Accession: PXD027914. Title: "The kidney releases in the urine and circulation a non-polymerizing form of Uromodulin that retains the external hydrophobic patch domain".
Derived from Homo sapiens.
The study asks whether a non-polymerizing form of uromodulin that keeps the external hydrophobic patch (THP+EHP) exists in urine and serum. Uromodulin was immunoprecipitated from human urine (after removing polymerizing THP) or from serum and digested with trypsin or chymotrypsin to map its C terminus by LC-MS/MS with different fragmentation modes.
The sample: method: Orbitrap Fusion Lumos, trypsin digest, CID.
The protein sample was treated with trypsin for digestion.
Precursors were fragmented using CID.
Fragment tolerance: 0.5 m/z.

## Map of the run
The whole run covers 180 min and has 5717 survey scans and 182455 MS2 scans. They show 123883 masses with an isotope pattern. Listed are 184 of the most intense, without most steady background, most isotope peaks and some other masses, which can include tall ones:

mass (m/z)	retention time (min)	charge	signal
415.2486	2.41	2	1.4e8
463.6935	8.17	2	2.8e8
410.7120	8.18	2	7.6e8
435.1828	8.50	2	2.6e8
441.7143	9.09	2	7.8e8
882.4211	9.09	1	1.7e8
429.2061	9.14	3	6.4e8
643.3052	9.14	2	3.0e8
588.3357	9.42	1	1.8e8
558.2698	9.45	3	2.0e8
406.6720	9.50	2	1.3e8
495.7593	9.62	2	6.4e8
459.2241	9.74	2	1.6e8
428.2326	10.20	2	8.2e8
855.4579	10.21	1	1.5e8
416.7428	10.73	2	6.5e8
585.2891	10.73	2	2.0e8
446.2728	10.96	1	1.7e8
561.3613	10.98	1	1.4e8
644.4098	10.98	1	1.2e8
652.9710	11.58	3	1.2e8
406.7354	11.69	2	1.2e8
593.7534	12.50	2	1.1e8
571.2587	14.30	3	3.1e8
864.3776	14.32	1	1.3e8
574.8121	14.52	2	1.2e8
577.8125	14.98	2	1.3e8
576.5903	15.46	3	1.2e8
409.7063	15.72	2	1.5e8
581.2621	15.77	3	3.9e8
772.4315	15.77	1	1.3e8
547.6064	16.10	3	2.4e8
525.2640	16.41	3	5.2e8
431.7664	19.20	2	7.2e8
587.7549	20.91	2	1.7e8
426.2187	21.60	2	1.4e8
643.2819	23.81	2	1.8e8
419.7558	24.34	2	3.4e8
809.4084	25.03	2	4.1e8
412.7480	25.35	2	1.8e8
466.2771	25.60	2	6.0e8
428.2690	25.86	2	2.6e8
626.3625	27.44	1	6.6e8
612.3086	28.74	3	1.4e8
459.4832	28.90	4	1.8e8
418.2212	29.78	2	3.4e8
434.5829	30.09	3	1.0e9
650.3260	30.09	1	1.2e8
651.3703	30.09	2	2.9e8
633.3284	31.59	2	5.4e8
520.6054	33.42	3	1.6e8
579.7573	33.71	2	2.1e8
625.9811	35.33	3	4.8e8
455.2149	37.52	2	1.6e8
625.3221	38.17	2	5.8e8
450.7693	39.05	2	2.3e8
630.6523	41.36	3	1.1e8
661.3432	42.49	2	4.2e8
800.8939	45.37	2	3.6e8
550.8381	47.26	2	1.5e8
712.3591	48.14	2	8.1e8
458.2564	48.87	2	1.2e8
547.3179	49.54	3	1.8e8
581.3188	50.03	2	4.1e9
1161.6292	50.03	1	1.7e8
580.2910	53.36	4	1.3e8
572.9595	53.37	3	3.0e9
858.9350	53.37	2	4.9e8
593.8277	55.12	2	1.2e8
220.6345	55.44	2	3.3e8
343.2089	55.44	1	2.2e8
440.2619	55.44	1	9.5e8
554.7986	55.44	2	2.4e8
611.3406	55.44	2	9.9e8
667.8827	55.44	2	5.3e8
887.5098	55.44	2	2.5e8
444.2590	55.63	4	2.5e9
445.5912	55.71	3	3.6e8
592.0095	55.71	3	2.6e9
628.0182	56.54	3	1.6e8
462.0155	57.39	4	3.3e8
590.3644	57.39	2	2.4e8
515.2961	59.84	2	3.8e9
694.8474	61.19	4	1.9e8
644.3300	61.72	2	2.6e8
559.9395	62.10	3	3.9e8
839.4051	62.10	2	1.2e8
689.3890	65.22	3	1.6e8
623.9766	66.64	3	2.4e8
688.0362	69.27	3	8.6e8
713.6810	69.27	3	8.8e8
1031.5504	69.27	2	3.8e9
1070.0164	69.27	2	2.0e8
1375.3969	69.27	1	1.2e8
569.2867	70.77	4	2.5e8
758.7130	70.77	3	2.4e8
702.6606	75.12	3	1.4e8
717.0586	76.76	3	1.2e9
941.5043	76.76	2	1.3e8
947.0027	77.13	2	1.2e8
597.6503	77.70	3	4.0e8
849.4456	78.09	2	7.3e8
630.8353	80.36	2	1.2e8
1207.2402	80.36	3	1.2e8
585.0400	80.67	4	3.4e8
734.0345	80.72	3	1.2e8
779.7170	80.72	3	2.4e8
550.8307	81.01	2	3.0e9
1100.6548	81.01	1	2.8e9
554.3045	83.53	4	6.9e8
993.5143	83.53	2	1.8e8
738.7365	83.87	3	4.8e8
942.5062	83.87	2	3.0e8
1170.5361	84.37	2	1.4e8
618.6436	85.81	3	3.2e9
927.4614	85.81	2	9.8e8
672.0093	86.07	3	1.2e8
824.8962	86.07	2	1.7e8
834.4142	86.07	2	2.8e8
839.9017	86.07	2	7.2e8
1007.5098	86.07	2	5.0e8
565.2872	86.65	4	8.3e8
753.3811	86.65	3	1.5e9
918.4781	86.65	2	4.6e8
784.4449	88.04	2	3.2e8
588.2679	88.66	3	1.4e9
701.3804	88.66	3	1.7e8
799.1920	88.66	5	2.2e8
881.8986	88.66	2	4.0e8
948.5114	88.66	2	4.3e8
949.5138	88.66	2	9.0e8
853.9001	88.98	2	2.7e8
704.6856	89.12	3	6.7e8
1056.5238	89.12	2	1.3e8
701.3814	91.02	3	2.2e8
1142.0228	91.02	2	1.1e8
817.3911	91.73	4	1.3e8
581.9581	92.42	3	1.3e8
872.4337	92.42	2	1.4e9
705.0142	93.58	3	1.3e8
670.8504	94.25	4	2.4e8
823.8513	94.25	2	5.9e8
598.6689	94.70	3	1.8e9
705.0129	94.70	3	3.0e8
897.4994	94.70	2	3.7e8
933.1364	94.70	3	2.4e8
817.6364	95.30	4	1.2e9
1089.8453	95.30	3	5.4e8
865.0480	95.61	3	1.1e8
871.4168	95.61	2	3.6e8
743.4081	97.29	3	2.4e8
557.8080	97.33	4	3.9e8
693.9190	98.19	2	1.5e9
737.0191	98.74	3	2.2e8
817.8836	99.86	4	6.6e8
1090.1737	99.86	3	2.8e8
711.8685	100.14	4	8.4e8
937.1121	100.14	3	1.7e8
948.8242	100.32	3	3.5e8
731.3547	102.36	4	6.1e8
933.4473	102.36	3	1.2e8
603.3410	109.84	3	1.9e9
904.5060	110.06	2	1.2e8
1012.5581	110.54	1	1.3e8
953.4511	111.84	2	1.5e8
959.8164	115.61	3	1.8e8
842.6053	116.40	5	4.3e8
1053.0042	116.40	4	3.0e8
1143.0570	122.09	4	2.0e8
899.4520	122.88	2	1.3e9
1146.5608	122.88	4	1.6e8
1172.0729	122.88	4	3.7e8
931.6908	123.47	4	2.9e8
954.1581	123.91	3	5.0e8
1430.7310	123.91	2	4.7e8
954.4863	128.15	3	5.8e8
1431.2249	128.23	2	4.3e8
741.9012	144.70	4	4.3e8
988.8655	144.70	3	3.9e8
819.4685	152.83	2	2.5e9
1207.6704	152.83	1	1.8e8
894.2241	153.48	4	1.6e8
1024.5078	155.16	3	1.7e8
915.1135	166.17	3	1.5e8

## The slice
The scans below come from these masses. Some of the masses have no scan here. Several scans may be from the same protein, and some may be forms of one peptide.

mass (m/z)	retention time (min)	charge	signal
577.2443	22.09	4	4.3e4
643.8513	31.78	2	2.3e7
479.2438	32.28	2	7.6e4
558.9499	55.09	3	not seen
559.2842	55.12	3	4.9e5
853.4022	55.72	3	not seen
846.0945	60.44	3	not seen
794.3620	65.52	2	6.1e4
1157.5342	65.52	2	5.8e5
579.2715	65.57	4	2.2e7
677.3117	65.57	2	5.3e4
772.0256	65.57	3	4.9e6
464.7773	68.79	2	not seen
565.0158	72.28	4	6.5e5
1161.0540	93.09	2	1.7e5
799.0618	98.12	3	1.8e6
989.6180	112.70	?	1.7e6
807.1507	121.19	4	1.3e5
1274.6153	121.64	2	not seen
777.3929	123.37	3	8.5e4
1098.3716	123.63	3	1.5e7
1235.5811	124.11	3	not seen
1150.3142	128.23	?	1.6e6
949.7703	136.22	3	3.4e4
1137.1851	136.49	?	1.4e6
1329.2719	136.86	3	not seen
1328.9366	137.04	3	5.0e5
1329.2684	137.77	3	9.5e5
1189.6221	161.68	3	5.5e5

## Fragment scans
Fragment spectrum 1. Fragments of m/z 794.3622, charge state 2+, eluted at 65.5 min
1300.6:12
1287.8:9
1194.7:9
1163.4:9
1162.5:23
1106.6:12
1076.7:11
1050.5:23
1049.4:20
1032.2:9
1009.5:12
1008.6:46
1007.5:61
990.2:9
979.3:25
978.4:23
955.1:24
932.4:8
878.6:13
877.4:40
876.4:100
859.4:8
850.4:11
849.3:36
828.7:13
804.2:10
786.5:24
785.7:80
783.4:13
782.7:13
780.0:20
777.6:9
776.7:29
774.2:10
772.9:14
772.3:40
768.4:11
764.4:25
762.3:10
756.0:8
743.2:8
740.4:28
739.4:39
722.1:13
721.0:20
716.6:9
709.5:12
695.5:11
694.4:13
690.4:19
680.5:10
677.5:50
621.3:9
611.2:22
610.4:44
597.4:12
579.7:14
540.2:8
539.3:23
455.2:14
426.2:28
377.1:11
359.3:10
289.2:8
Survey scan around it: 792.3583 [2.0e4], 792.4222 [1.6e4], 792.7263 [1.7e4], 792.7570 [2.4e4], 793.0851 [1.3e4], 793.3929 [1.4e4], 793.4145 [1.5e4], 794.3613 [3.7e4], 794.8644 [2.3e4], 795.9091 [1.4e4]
Call: FSC[Carbamidomethyl]SVMHEALHNR
Probability correct: 99%
Competing matches: -
Peak annotations: {"876.4": "y7", "785.7": "precursor-18^2", "1007.5": "y8", "677.5": "y11^2", "1008.6": "y8+i", "610.4": "y5", "877.4": "y7+i", "739.4": "y6", "849.3": "b7", "426.2": "y3", "1162.5": "b10", "978.4": "b8", "539.3": "y4", "611.2": "y5+i", "1049.4": "b9", "721.0": "y12^2", "597.4": "y10^2", "1106.6": "y9", "850.4": "b7+i", "377.1": "b3-18", "1163.4": "b10+i", "289.2": "y2", "859.4": "y7-17", "540.2": "y4+i"}

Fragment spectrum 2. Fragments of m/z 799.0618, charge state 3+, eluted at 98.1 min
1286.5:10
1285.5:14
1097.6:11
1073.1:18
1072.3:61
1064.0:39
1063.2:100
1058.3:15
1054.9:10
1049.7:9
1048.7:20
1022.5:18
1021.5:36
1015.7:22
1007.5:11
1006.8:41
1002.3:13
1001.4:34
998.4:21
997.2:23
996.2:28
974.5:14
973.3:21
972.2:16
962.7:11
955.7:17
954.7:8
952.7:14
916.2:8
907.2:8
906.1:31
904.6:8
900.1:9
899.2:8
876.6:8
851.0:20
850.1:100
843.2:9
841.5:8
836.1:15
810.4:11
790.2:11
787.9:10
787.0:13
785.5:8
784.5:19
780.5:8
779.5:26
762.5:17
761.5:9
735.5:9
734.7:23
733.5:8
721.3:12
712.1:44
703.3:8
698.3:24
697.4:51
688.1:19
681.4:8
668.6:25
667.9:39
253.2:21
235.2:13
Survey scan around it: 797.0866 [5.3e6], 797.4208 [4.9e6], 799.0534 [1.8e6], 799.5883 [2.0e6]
Call: FFTREPQDTYHYLPFSLPH
Probability correct: 99%
Competing matches: -
Peak annotations: {"850.1": "b13^2", "1063.2": "b17-18^2", "1072.3": "b17^2", "697.4": "y6", "712.1": "b11^2", "1006.8": "b16-18^2", "1021.5": "b8", "698.3": "y6+i", "1015.7": "b16^2", "253.2": "y2", "973.3": "y8", "688.1": "y11^2", "784.5": "b12-18^2", "1022.5": "b8+i", "972.2": "b15^2", "1285.5": "b10", "235.2": "y2-18", "810.4": "y7", "1286.5": "b10+i", "681.4": "b5"}

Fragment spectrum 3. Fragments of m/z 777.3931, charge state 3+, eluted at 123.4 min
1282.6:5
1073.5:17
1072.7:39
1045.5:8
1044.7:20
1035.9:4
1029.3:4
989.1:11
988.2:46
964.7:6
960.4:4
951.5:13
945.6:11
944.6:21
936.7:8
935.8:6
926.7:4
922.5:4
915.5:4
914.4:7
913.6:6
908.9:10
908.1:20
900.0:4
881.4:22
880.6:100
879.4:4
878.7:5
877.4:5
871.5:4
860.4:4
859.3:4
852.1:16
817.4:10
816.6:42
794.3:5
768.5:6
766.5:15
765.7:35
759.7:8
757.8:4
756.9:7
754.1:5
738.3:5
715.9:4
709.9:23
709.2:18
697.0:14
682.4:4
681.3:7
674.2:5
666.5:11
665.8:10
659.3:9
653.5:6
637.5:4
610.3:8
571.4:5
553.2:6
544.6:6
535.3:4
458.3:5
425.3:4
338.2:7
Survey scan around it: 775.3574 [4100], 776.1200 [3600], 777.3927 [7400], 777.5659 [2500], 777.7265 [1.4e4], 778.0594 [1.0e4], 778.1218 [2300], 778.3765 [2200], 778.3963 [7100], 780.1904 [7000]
Call: ELLSQGATLSGWYHLCLPEGR
Probability correct: 99%
Competing matches: -
Peak annotations: {"880.6": "y16^2 or b16^2", "988.2": "y18^2", "816.6": "y14^2", "765.7": "y13^2", "944.6": "y17^2", "1044.7": "y19^2", "709.2": "y12^2", "852.1": "y15^2", "697.0": "y19^3", "665.8": "y11^2", "659.3": "y18^3", "610.3": "b6-18", "681.3": "b7-18", "913.6": "b9", "674.2": "y6", "458.3": "y4", "637.5": "y10^2"}

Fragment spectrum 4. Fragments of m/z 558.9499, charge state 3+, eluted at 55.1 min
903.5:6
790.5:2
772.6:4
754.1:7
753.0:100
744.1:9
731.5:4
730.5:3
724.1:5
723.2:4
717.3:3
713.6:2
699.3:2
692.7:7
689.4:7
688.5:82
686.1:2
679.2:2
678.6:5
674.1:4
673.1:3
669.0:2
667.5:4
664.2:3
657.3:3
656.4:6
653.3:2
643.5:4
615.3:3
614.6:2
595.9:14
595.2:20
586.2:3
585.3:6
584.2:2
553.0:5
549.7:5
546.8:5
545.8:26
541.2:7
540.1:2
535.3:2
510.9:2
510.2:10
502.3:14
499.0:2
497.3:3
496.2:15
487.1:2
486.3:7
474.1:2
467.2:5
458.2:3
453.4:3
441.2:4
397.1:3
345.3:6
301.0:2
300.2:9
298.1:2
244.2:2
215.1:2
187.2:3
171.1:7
Call: C[Carbamidomethyl]HVTPFLPQVFSSR
Probability correct: 25%
Competing matches: ENSRPDSSLPETSKK (15%); anything else (60%)
More than one peptide fits the precursor and some of the fragments.
Peak annotations (top candidate): {"595.2": "y5 or b5", "496.2": "y4", "723.2": "y6", "497.3": "y4+i", "397.1": "b3"}

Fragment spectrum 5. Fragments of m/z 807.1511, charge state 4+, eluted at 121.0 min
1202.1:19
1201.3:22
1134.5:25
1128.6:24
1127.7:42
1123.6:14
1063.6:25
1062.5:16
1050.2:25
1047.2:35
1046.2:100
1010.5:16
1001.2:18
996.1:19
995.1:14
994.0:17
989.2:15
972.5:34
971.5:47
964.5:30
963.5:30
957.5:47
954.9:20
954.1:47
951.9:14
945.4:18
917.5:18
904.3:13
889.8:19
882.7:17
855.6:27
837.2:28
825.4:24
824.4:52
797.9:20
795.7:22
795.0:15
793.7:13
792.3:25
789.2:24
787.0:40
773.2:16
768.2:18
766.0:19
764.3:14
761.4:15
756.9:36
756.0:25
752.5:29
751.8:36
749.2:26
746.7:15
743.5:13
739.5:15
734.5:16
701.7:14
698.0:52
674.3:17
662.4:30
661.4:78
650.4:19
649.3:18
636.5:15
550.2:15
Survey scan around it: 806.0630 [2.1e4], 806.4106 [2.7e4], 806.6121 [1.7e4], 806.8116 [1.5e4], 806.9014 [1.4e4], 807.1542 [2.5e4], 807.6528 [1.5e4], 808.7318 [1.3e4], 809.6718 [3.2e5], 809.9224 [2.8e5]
Call: EGIHAQQKEPM[Oxidation]IGVN[Deamidated]QELAYFYPELFR as its M+1 isotope
Probability correct: 80%
Competing matches: EGIHAQQKEPM[Oxidation]IGVNQ[Deamidated]ELAYFYPELFR as its M+1 isotope (5%)
Peak annotations (top candidate): {"1046.2": "b19^2", "661.4": "y5", "698.0": "b19^3", "824.4": "y6", "971.5": "y7", "954.1": "b17^2", "1127.7": "b20^2", "972.5": "y7+i", "662.4": "y5+i", "1134.5": "y8", "1201.3": "b21^2", "768.2": "b14^2", "1010.5": "b18^2", "636.5": "b6 or b17^3", "764.3": "b7"}

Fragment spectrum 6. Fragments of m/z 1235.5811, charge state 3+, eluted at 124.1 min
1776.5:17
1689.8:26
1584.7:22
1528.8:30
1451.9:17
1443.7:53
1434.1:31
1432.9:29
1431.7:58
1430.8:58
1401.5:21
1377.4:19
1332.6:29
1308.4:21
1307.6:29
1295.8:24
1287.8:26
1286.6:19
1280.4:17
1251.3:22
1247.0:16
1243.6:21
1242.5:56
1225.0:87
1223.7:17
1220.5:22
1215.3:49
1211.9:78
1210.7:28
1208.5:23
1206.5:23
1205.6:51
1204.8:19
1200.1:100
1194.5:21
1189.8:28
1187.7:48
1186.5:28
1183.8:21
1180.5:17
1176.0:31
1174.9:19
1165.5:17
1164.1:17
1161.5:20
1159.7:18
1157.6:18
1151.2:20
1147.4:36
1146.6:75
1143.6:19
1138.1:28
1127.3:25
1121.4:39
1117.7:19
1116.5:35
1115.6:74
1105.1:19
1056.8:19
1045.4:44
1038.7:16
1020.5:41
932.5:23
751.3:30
Call: no reliable match

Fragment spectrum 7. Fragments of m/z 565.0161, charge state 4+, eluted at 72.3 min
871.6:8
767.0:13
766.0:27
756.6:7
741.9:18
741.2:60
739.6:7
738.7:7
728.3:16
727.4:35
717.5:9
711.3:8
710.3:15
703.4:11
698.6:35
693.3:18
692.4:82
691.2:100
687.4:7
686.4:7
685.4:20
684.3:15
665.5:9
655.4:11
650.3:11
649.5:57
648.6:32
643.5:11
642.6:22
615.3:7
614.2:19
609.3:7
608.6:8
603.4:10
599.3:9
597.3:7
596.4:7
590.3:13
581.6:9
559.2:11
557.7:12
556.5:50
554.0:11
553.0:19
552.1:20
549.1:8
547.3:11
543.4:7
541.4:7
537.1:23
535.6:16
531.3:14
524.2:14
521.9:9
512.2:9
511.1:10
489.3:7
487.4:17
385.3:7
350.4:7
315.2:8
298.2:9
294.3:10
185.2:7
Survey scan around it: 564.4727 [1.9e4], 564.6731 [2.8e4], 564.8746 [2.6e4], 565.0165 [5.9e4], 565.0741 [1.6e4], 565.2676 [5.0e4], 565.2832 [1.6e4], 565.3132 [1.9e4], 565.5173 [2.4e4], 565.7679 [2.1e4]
Call: WQQGNIFSCSVMHEALHNR
Probability correct: 99%
Competing matches: -
Peak annotations: {"691.2": "b12^2 or y18^3", "727.4": "b6", "648.6": "y17^3 or y11^2", "766.0": "y13^2", "614.2": "b5", "728.3": "b6+i", "710.3": "b6-17", "511.1": "y13^3", "298.2": "b2-17", "711.3": "b6-17+i", "315.2": "b2", "739.6": "y6", "615.3": "b5+i"}

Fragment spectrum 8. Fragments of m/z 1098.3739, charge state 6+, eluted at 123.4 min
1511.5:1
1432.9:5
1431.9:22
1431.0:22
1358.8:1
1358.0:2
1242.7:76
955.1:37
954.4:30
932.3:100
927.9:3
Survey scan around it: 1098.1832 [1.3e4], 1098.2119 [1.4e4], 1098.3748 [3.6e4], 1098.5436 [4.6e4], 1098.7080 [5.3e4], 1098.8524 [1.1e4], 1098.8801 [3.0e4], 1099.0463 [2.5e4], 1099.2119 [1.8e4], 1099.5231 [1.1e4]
Call: unidentified

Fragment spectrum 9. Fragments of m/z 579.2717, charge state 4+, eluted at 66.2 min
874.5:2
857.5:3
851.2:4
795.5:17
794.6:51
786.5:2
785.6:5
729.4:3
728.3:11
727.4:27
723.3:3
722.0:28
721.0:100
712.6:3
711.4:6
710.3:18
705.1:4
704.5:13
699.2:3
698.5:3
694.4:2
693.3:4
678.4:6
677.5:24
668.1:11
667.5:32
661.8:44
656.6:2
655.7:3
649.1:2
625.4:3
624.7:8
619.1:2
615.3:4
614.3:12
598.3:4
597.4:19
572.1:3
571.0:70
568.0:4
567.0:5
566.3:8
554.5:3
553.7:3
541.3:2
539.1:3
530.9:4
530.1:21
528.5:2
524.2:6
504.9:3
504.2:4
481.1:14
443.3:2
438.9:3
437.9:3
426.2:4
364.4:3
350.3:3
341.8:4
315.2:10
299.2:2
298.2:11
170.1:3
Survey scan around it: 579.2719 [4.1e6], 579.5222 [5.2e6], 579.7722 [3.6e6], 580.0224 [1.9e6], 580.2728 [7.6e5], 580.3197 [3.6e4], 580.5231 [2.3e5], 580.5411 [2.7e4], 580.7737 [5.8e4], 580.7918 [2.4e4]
Compared with scan 7, this peptide measures about 57.02 Da heavier. Shared peaks include scan 7's b2, b5 and b6. Shifted by that mass, divided by the ion's charge: that scan's y13^2 to 794.6, y13^3 to 530.1.
Call: WQQGNIFSC[Carbamidomethyl]SVMHEALHNR
Probability correct: 99%
Competing matches: -
Peak annotations: {"721.0": "y12^2", "794.6": "y13^2", "667.5": "y17^3", "727.4": "b6", "677.5": "y11^2", "530.1": "y13^3", "597.4": "y10^2", "710.3": "b6-17 or y18^3", "481.1": "y12^3 or b8^2", "614.3": "b5", "728.3": "b6+i", "298.2": "b2-17", "315.2": "b2", "615.3": "b5+i", "874.5": "b7", "443.3": "b3"}

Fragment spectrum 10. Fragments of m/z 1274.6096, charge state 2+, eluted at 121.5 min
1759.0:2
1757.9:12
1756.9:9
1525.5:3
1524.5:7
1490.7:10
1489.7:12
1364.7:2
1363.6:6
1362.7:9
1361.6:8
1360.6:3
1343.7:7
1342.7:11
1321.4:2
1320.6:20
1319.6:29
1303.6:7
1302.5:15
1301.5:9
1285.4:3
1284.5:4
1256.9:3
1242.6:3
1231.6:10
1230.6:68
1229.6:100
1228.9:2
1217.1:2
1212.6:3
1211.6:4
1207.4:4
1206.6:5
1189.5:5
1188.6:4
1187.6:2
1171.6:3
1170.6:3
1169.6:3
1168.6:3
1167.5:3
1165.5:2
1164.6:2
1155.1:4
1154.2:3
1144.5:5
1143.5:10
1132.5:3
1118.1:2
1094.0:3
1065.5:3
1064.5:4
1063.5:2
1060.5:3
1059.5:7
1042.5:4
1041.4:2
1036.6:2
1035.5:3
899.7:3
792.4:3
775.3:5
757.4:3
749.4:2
Call: SC[Carbamidomethyl]DVESNPGIFLPPGTQAEFNLR
Probability correct: 90%
Competing matches: -
Peak annotations: {"1229.6": "y11", "1230.6": "y11+i", "1319.6": "b12", "1320.6": "b12+i", "1302.5": "b12-17", "1757.9": "y16+i", "1489.7": "y13", "1342.7": "y12", "1490.7": "y13+i", "1756.9": "y16", "1301.5": "b12-18", "1343.7": "y12+i", "1303.6": "b12-17+i", "1059.5": "b10", "1189.5": "b11-17", "1206.6": "b11", "775.3": "b7-17", "1042.5": "b10-17", "1188.6": "b11-18", "1207.4": "b11+i", "1211.6": "y11-18", "792.4": "b7", "1060.5": "b10+i", "1132.5": "y10", "1035.5": "y9", "749.4": "y6", "1041.4": "b10-18", "1036.6": "y9+i"}

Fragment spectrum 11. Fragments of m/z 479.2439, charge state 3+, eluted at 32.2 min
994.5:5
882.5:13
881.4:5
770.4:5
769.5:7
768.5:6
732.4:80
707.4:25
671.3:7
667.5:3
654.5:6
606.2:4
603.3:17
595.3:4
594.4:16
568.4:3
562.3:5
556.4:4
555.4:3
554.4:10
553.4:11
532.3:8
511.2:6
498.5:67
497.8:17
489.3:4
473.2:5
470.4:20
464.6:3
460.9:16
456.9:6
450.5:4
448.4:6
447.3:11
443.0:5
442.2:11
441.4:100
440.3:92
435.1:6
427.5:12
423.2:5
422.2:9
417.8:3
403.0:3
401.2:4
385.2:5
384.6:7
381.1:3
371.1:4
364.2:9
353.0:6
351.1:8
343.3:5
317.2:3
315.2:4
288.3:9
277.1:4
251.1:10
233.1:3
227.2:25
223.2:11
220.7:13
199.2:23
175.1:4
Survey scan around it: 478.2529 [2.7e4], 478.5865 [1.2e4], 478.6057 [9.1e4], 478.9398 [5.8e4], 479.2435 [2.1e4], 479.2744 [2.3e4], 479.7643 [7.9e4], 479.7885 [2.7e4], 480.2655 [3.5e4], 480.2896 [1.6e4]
Call: unidentified

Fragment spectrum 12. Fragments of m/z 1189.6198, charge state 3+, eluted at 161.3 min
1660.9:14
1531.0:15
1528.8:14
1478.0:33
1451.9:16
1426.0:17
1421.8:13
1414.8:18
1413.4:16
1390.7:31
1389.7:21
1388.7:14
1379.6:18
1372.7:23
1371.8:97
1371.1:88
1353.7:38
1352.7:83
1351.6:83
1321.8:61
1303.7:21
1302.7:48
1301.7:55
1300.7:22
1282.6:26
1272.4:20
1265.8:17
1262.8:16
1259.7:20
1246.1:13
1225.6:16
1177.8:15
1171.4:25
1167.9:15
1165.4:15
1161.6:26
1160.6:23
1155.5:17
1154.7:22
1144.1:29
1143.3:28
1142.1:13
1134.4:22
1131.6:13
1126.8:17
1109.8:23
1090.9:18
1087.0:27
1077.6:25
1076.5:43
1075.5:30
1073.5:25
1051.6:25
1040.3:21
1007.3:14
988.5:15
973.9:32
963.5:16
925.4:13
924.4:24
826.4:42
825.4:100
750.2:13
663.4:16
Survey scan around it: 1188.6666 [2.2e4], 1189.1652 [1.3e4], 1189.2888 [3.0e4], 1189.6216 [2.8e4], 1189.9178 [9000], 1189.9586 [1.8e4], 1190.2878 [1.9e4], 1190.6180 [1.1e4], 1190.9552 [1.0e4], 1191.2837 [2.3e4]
Call: unidentified

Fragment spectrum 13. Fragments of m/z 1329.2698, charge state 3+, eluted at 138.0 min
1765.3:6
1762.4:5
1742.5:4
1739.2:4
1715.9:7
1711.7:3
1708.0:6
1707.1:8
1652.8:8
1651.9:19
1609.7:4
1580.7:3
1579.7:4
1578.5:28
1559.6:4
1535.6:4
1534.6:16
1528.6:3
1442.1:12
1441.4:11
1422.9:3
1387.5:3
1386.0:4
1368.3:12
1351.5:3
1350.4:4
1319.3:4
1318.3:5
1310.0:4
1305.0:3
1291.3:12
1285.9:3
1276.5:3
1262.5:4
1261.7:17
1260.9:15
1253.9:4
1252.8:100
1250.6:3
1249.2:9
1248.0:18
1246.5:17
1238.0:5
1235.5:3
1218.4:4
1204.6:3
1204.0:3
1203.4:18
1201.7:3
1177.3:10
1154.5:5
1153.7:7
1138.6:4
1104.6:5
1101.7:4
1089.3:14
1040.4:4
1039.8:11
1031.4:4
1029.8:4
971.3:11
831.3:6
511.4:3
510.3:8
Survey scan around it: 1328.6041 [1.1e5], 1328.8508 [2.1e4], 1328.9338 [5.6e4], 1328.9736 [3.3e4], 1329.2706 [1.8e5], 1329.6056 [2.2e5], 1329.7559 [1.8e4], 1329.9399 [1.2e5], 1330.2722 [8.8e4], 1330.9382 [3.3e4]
Call: DDPEVQFSWFVDDVEVHTAQ[Deamidated]TQPREEQFN[Deamidated]STFR
Probability correct: 25%
Competing matches: DDPEVQFSWFVDDVEVHTAQTQ[Deamidated]PREEQFN[Deamidated]STFR (25%); DDPEVQFSWFVDDVEVHTAQTQPREEQ[Deamidated]FN[Deamidated]STFR (20%); DDPEVQFSWFVDDVEVHTAQ[Deamidated]TQPREEQ[Deamidated]FNSTFR (10%); anything else (20%)
The doubt is over which residue is modified.
Peak annotations (top candidate): {"1252.8": "y31^3", "1578.5": "y26^2", "1651.9": "y27^2", "1203.4": "y20^2", "1534.6": "y25^2 or b26-18^2", "1260.9": "y21^2", "1089.3": "y18^2", "1368.3": "y23^2", "1291.3": "y32^3", "1442.1": "y24^2", "1039.8": "y17^2", "971.3": "y16^2", "1177.3": "y29^3", "1707.1": "y28-18^2 or y28-17^2", "510.3": "y4", "1715.9": "y28^2", "1765.3": "y29^2", "831.3": "b7", "1104.6": "b9", "1350.4": "b11", "511.4": "y4+i", "1351.5": "b11+i"}

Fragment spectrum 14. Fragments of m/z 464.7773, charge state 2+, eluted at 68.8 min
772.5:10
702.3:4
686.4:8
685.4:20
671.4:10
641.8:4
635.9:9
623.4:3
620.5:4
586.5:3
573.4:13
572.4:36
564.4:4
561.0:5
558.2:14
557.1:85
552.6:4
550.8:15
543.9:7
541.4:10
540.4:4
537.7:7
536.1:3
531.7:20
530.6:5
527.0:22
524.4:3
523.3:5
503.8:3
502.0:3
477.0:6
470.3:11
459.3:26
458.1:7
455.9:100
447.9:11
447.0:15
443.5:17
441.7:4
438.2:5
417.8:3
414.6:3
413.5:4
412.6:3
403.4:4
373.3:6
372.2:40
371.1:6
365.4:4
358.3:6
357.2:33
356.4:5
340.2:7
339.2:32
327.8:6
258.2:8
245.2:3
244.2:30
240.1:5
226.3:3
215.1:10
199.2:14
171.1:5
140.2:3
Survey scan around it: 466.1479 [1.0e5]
Call: QDSKLIPK
Probability correct: 50%
Competing matches: anything else (50%)
Peak annotations: {"455.9": "precursor-18^2", "572.4": "b5", "357.2": "y3", "339.2": "y3-18", "244.2": "y2", "459.3": "b4", "685.4": "b6", "573.4": "b5+i", "470.3": "y4", "686.4": "b6+i", "358.3": "y3+i"}

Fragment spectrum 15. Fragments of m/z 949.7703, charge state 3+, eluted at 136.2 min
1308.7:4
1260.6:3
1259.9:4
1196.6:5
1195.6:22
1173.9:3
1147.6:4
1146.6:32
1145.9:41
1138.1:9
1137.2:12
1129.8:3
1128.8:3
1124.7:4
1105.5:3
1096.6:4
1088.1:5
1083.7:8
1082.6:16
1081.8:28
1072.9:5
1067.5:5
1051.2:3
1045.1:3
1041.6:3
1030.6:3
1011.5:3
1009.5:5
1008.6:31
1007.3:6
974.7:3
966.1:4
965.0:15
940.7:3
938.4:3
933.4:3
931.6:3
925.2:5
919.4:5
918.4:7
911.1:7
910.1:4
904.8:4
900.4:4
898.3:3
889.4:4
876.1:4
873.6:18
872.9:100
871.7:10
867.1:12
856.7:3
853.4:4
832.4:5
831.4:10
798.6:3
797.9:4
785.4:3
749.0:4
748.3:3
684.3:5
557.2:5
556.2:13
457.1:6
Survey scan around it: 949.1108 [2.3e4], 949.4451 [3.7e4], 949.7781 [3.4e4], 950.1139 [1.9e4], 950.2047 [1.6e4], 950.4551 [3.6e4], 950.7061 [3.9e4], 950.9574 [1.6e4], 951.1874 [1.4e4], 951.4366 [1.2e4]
Call: DDPEVQFSWFVDDVEVHTAQ[Deamidated]TQPR as its M+1 isotope
Probability correct: 55%
Competing matches: DDPEVQFSWFVDDVEVHTAQTQ[Deamidated]PR as its M+1 isotope (35%)
Peak annotations (top candidate): {"872.9": "y22^3", "1145.9": "y19^2", "1008.6": "y17^2", "1081.8": "y18^2", "1195.6": "y20^2", "965.0": "y16^2", "556.2": "b5", "1137.2": "y19-18^2", "867.1": "y22-18^3 or y22-17^3", "871.7": "y15^2", "831.4": "b7", "918.4": "b8", "457.1": "b4", "557.2": "b5+i", "919.4": "b8+i", "832.4": "b7+i", "1308.7": "y22^2", "900.4": "b8-18", "749.0": "y13^2", "798.6": "y14^2", "785.4": "y7-17"}

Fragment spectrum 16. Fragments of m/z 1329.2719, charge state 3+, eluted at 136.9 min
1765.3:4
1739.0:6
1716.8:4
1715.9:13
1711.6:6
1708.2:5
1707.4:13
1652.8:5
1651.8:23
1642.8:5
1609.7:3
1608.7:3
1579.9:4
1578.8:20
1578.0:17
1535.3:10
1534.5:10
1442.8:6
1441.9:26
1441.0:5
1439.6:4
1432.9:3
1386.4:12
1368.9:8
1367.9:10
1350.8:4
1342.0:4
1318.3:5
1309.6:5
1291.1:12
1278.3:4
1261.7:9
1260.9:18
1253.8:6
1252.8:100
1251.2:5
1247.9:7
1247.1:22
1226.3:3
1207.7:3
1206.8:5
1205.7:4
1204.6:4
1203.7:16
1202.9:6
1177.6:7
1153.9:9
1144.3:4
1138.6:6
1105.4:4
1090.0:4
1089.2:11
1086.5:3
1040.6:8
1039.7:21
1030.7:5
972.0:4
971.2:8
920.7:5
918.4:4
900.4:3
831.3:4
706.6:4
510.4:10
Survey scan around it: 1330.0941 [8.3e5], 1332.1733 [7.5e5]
Call: DDPEVQFSWFVDDVEVHTAQTQ[Deamidated]PREEQFN[Deamidated]STFR
Probability correct: 30%
Competing matches: DDPEVQFSWFVDDVEVHTAQTQPREEQ[Deamidated]FN[Deamidated]STFR (25%); DDPEVQFSWFVDDVEVHTAQ[Deamidated]TQPREEQFN[Deamidated]STFR (20%); DDPEVQFSWFVDDVEVHTAQTQ[Deamidated]PREEQ[Deamidated]FNSTFR (5%); anything else (20%)
The doubt is over which residue is modified.
Peak annotations (top candidate): {"1252.8": "y31^3", "1441.9": "y24^2", "1651.8": "y27^2", "1039.7": "y17^2", "1260.9": "y21^2", "1578.0": "y26^2", "1203.7": "y20^2", "1715.9": "y28^2", "1291.1": "y32^3", "1089.2": "y18^2", "510.4": "y4", "1534.5": "y25^2 or b26-18^2", "1367.9": "y23^2", "971.2": "y16^2", "1739.0": "b29^2", "1765.3": "y29^2", "831.3": "b7", "1350.8": "b11", "918.4": "b8", "1086.5": "b9-18"}

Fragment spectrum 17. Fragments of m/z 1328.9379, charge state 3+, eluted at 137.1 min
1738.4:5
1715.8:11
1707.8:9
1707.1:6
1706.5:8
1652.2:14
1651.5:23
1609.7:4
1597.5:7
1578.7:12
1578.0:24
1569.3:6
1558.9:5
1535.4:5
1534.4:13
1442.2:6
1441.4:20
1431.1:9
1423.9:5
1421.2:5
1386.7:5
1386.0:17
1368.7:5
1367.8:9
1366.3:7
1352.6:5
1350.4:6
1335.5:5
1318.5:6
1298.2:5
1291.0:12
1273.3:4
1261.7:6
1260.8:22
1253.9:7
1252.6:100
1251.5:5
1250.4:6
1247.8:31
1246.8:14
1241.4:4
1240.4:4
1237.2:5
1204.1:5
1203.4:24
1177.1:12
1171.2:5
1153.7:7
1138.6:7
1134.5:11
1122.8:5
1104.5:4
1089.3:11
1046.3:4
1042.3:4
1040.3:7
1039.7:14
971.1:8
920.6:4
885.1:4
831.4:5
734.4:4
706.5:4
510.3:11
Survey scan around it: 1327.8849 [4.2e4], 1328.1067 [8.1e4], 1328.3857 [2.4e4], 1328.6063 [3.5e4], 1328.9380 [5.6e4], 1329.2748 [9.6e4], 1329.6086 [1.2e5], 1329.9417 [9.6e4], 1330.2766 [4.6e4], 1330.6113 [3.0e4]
Call: DDPEVQFSWFVDDVEVHTAQTQPREEQFN[Deamidated]STFR
Probability correct: 65%
Competing matches: DDPEVQFSWFVDDVEVHTAQTQPREEQ[Deamidated]FNSTFR (20%); DDPEVQFSWFVDDVEVHTAQTQ[Deamidated]PREEQFNSTFR (5%); DDPEVQFSWFVDDVEVHTAQ[Deamidated]TQPREEQFNSTFR (5%)
The doubt is over which residue is modified.
Peak annotations (top candidate): {"1252.6": "y31^3", "1203.4": "y20^2", "1578.0": "y26^2", "1651.5": "y27^2", "1260.8": "y21^2", "1441.4": "y24^2", "1039.7": "y17^2", "1534.4": "y25^2 or b26-18^2", "1291.0": "y32^3", "1177.1": "y29^3", "1089.3": "y18^2", "1715.8": "y28^2", "510.3": "y4", "1367.8": "y23^2", "1706.5": "y28-18^2", "971.1": "y16^2", "1153.7": "y19^2", "1350.4": "b11", "1738.4": "b29^2", "831.4": "b7", "885.1": "y14^2", "1104.5": "b9", "920.6": "y15^2", "706.5": "y11^2"}

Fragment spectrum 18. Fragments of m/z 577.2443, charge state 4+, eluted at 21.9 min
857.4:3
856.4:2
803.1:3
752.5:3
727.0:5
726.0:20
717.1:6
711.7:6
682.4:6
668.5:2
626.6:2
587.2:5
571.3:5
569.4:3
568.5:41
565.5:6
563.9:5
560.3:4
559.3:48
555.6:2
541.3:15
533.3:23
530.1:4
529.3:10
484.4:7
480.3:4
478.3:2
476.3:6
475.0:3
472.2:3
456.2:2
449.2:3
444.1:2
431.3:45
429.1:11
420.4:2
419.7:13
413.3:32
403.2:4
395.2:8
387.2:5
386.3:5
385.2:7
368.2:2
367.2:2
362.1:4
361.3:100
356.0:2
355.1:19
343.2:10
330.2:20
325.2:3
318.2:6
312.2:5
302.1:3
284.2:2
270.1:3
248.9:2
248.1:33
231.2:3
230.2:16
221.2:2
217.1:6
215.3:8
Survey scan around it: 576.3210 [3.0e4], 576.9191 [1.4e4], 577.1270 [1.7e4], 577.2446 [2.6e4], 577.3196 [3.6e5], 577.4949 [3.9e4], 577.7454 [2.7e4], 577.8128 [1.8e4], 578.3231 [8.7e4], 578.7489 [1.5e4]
Call: SHEIWTHSC[Carbamidomethyl]PQSPGN[Deamidated]GTDASH
Probability correct: 60%
Competing matches: anything else (40%)
Peak annotations: {"726.0": "b12^2", "429.1": "y4", "587.2": "y6", "856.4": "y9"}

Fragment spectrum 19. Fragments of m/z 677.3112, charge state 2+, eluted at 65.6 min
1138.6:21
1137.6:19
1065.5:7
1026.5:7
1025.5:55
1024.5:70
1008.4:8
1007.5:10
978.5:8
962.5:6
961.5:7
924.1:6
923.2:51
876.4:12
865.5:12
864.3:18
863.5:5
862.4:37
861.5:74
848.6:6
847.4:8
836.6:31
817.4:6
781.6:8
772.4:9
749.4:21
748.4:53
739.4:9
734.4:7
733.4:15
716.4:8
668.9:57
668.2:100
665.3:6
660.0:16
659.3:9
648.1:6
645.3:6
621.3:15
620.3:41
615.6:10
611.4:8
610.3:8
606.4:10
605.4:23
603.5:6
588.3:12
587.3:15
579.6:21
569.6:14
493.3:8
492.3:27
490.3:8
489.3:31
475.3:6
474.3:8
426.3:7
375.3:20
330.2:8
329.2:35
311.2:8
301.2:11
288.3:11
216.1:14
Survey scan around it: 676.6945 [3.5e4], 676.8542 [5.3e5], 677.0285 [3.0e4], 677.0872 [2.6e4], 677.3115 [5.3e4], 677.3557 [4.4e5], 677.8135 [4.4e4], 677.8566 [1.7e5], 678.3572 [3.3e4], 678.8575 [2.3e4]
Against scan 1, this peptide measures about 234.10 Da lighter. Recurring here: that scan's y3, y5, y6, y7 and y8.
Call: C[Carbamidomethyl]SVMHEALHNR
Probability correct: 65%
Competing matches: anything else (35%)
Peak annotations: {"668.2": "precursor-18^2", "329.2": "b3-18", "876.4": "y7", "1007.5": "y8", "739.4": "y6", "610.3": "y5", "1065.5": "b9", "426.3": "y3"}

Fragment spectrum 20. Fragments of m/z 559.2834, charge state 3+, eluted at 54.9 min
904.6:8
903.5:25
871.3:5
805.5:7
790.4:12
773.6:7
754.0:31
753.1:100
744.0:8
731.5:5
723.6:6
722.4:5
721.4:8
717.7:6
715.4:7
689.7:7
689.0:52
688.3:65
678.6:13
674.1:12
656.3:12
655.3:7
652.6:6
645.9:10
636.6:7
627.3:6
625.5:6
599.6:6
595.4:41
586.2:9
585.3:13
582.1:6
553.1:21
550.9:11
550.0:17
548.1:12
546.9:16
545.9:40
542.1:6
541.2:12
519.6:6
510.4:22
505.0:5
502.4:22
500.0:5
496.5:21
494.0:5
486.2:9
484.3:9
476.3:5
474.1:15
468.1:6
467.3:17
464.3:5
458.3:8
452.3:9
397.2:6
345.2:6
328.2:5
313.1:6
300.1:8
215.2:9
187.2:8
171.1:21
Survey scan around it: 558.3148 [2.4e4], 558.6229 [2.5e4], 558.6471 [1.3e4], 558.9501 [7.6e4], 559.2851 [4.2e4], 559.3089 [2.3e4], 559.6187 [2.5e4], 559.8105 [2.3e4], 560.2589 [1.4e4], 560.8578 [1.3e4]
Call: unidentified

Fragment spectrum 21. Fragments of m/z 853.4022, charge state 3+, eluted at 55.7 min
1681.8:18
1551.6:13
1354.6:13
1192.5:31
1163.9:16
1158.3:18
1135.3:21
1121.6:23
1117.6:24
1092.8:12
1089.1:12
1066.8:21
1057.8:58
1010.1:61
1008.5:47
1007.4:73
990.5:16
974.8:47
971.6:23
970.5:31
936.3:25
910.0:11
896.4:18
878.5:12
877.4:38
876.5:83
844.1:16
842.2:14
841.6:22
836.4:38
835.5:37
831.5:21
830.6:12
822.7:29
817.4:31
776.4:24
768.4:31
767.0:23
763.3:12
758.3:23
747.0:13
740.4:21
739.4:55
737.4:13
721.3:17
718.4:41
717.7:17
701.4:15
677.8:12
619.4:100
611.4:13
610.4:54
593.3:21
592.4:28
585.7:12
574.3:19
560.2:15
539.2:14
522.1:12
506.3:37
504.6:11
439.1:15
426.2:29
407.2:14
Call: SRWQQGNIFSC[Carbamidomethyl]SVMHEALHNR as its M+1 isotope
Probability correct: 40%
Competing matches: SRWQQGNIFSC[Carbamidomethyl]SVMHEALHN[Deamidated]R (10%); SRWQ[Deamidated]QGNIFSC[Carbamidomethyl]SVMHEALHNR (5%); SRWQQ[Deamidated]GNIFSC[Carbamidomethyl]SVMHEALHNR (5%); anything else (40%)
Peak annotations (top candidate): {"876.5": "y7", "1007.4": "y8", "1010.1": "b17^2", "739.4": "y6", "610.4": "y5", "974.8": "b16^2", "1008.5": "y8+i", "877.4": "y7+i", "970.5": "b8", "1192.5": "b20^2", "426.2": "y3", "592.4": "y5-18", "936.3": "y16^2", "1117.6": "b9", "767.0": "b13-18^2", "971.6": "b8+i", "841.6": "b14^2", "1135.3": "b19^2", "740.4": "y6+i", "1066.8": "b18^2", "1681.8": "b14", "721.3": "y12^2 or y6-18", "990.5": "y8-17", "539.2": "y4", "611.4": "y5+i", "677.8": "y11^2", "910.0": "b15^2"}

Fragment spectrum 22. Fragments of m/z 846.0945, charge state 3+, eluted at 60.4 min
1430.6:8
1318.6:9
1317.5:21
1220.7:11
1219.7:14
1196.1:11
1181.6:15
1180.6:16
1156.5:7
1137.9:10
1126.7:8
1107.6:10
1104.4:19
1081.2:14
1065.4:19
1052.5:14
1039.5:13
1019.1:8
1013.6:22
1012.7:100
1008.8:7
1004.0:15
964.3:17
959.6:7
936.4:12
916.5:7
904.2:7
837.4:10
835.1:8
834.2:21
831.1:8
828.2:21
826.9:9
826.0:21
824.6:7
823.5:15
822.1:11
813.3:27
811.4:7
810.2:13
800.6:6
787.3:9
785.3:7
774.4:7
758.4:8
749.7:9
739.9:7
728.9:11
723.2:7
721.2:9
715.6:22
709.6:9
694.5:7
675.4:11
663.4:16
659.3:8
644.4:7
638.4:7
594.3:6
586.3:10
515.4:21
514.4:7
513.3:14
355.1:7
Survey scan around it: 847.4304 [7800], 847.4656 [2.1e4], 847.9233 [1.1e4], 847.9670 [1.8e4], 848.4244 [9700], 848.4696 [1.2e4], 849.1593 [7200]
Call: VYIHPFHLVIHN[Deamidated]ESTC[Carbamidomethyl]EQLAK
Probability correct: 98%
Competing matches: -
Peak annotations: {"1012.7": "y17^2", "1317.5": "y11", "1065.4": "y9", "964.3": "y16^2", "1180.6": "y10", "1219.7": "b10", "513.3": "b4", "1081.2": "y18^2", "1039.5": "b17^2", "936.4": "y8", "1196.1": "b20^2", "822.1": "y14^2", "1220.7": "b10+i", "675.4": "y17^3", "1137.9": "y19^2", "1318.6": "y11+i", "721.2": "y18^3", "659.3": "y11^2", "1430.6": "y12"}

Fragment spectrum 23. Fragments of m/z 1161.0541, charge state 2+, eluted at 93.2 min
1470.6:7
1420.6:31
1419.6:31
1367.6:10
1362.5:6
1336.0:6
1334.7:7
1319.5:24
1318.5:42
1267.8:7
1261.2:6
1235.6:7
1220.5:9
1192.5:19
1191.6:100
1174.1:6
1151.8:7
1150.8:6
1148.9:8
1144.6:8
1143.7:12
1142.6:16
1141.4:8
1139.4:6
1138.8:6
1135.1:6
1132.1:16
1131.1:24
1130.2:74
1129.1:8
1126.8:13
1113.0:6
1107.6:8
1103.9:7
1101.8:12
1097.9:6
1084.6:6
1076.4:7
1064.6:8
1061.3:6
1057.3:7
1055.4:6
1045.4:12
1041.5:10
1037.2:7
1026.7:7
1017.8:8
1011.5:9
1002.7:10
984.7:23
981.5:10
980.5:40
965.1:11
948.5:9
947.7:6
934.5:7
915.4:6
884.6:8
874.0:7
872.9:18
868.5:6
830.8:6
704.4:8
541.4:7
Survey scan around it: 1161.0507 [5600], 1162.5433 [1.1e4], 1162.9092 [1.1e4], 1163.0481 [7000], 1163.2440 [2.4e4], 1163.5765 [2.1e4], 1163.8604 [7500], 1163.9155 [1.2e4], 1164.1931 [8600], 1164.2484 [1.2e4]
Call: unidentified

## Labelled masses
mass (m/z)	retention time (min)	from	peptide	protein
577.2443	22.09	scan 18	SHEIWTHSC[Carbamidomethyl]PQSPGN[Deamidated]GTDASH (uncertain)	SHBG, if the peptide is right
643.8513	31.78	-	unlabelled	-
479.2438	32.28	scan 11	unlabelled	-
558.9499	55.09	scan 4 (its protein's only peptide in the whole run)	C[Carbamidomethyl]HVTPFLPQVFSSR (only a guess)	TRERF1, if the peptide is right (rests on one peptide)
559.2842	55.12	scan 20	unlabelled	-
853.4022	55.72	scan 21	SRWQQGNIFSC[Carbamidomethyl]SVMHEALHNR as its M+1 isotope (only a guess)	IGHG3, if the peptide is right
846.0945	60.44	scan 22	VYIHPFHLVIHN[Deamidated]ESTC[Carbamidomethyl]EQLAK	AGT
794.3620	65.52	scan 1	FSC[Carbamidomethyl]SVMHEALHNR	IGHG3
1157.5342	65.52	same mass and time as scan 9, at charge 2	WQQGNIFSC[Carbamidomethyl]SVMHEALHNR	IGHG3
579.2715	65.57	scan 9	WQQGNIFSC[Carbamidomethyl]SVMHEALHNR	IGHG3
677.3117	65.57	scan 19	C[Carbamidomethyl]SVMHEALHNR (uncertain)	IGHG3, if the peptide is right
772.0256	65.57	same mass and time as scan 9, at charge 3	WQQGNIFSC[Carbamidomethyl]SVMHEALHNR	IGHG3
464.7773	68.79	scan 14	QDSKLIPK (uncertain)	-
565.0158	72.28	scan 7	WQQGNIFSCSVMHEALHNR	IGHG3
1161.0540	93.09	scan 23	unlabelled	-
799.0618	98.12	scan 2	FFTREPQDTYHYLPFSLPH	CLU
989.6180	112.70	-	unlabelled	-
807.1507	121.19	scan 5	EGIHAQQKEPM[Oxidation]IGVN[Deamidated]QELAYFYPELFR as its M+1 isotope (uncertain)	CSN1S1 of Bos taurus, a contaminant
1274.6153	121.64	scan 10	SC[Carbamidomethyl]DVESNPGIFLPPGTQAEFNLR	SHBG
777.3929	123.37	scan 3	ELLSQGATLSGWYHLCLPEGR	FCN3
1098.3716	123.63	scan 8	unlabelled	-
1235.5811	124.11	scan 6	unlabelled	-
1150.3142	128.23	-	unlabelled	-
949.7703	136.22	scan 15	DDPEVQFSWFVDDVEVHTAQ[Deamidated]TQPR as its M+1 isotope (uncertain)	-
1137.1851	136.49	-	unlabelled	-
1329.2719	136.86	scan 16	DDPEVQFSWFVDDVEVHTAQTQ[Deamidated]PREEQFN[Deamidated]STFR (site uncertain)	-
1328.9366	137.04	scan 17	DDPEVQFSWFVDDVEVHTAQTQPREEQFN[Deamidated]STFR (site uncertain)	-
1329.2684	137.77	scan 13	DDPEVQFSWFVDDVEVHTAQ[Deamidated]TQPREEQFN[Deamidated]STFR (site uncertain)	-
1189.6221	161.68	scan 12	unlabelled	-

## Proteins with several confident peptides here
- Scans 1, 7 and 9: 2 peptides of Immunoglobulin heavy constant gamma 3 (IGHG3, P01860). These scans cover residues 347-365 of its 446 residues. Scans 19 and 21 may belong here too.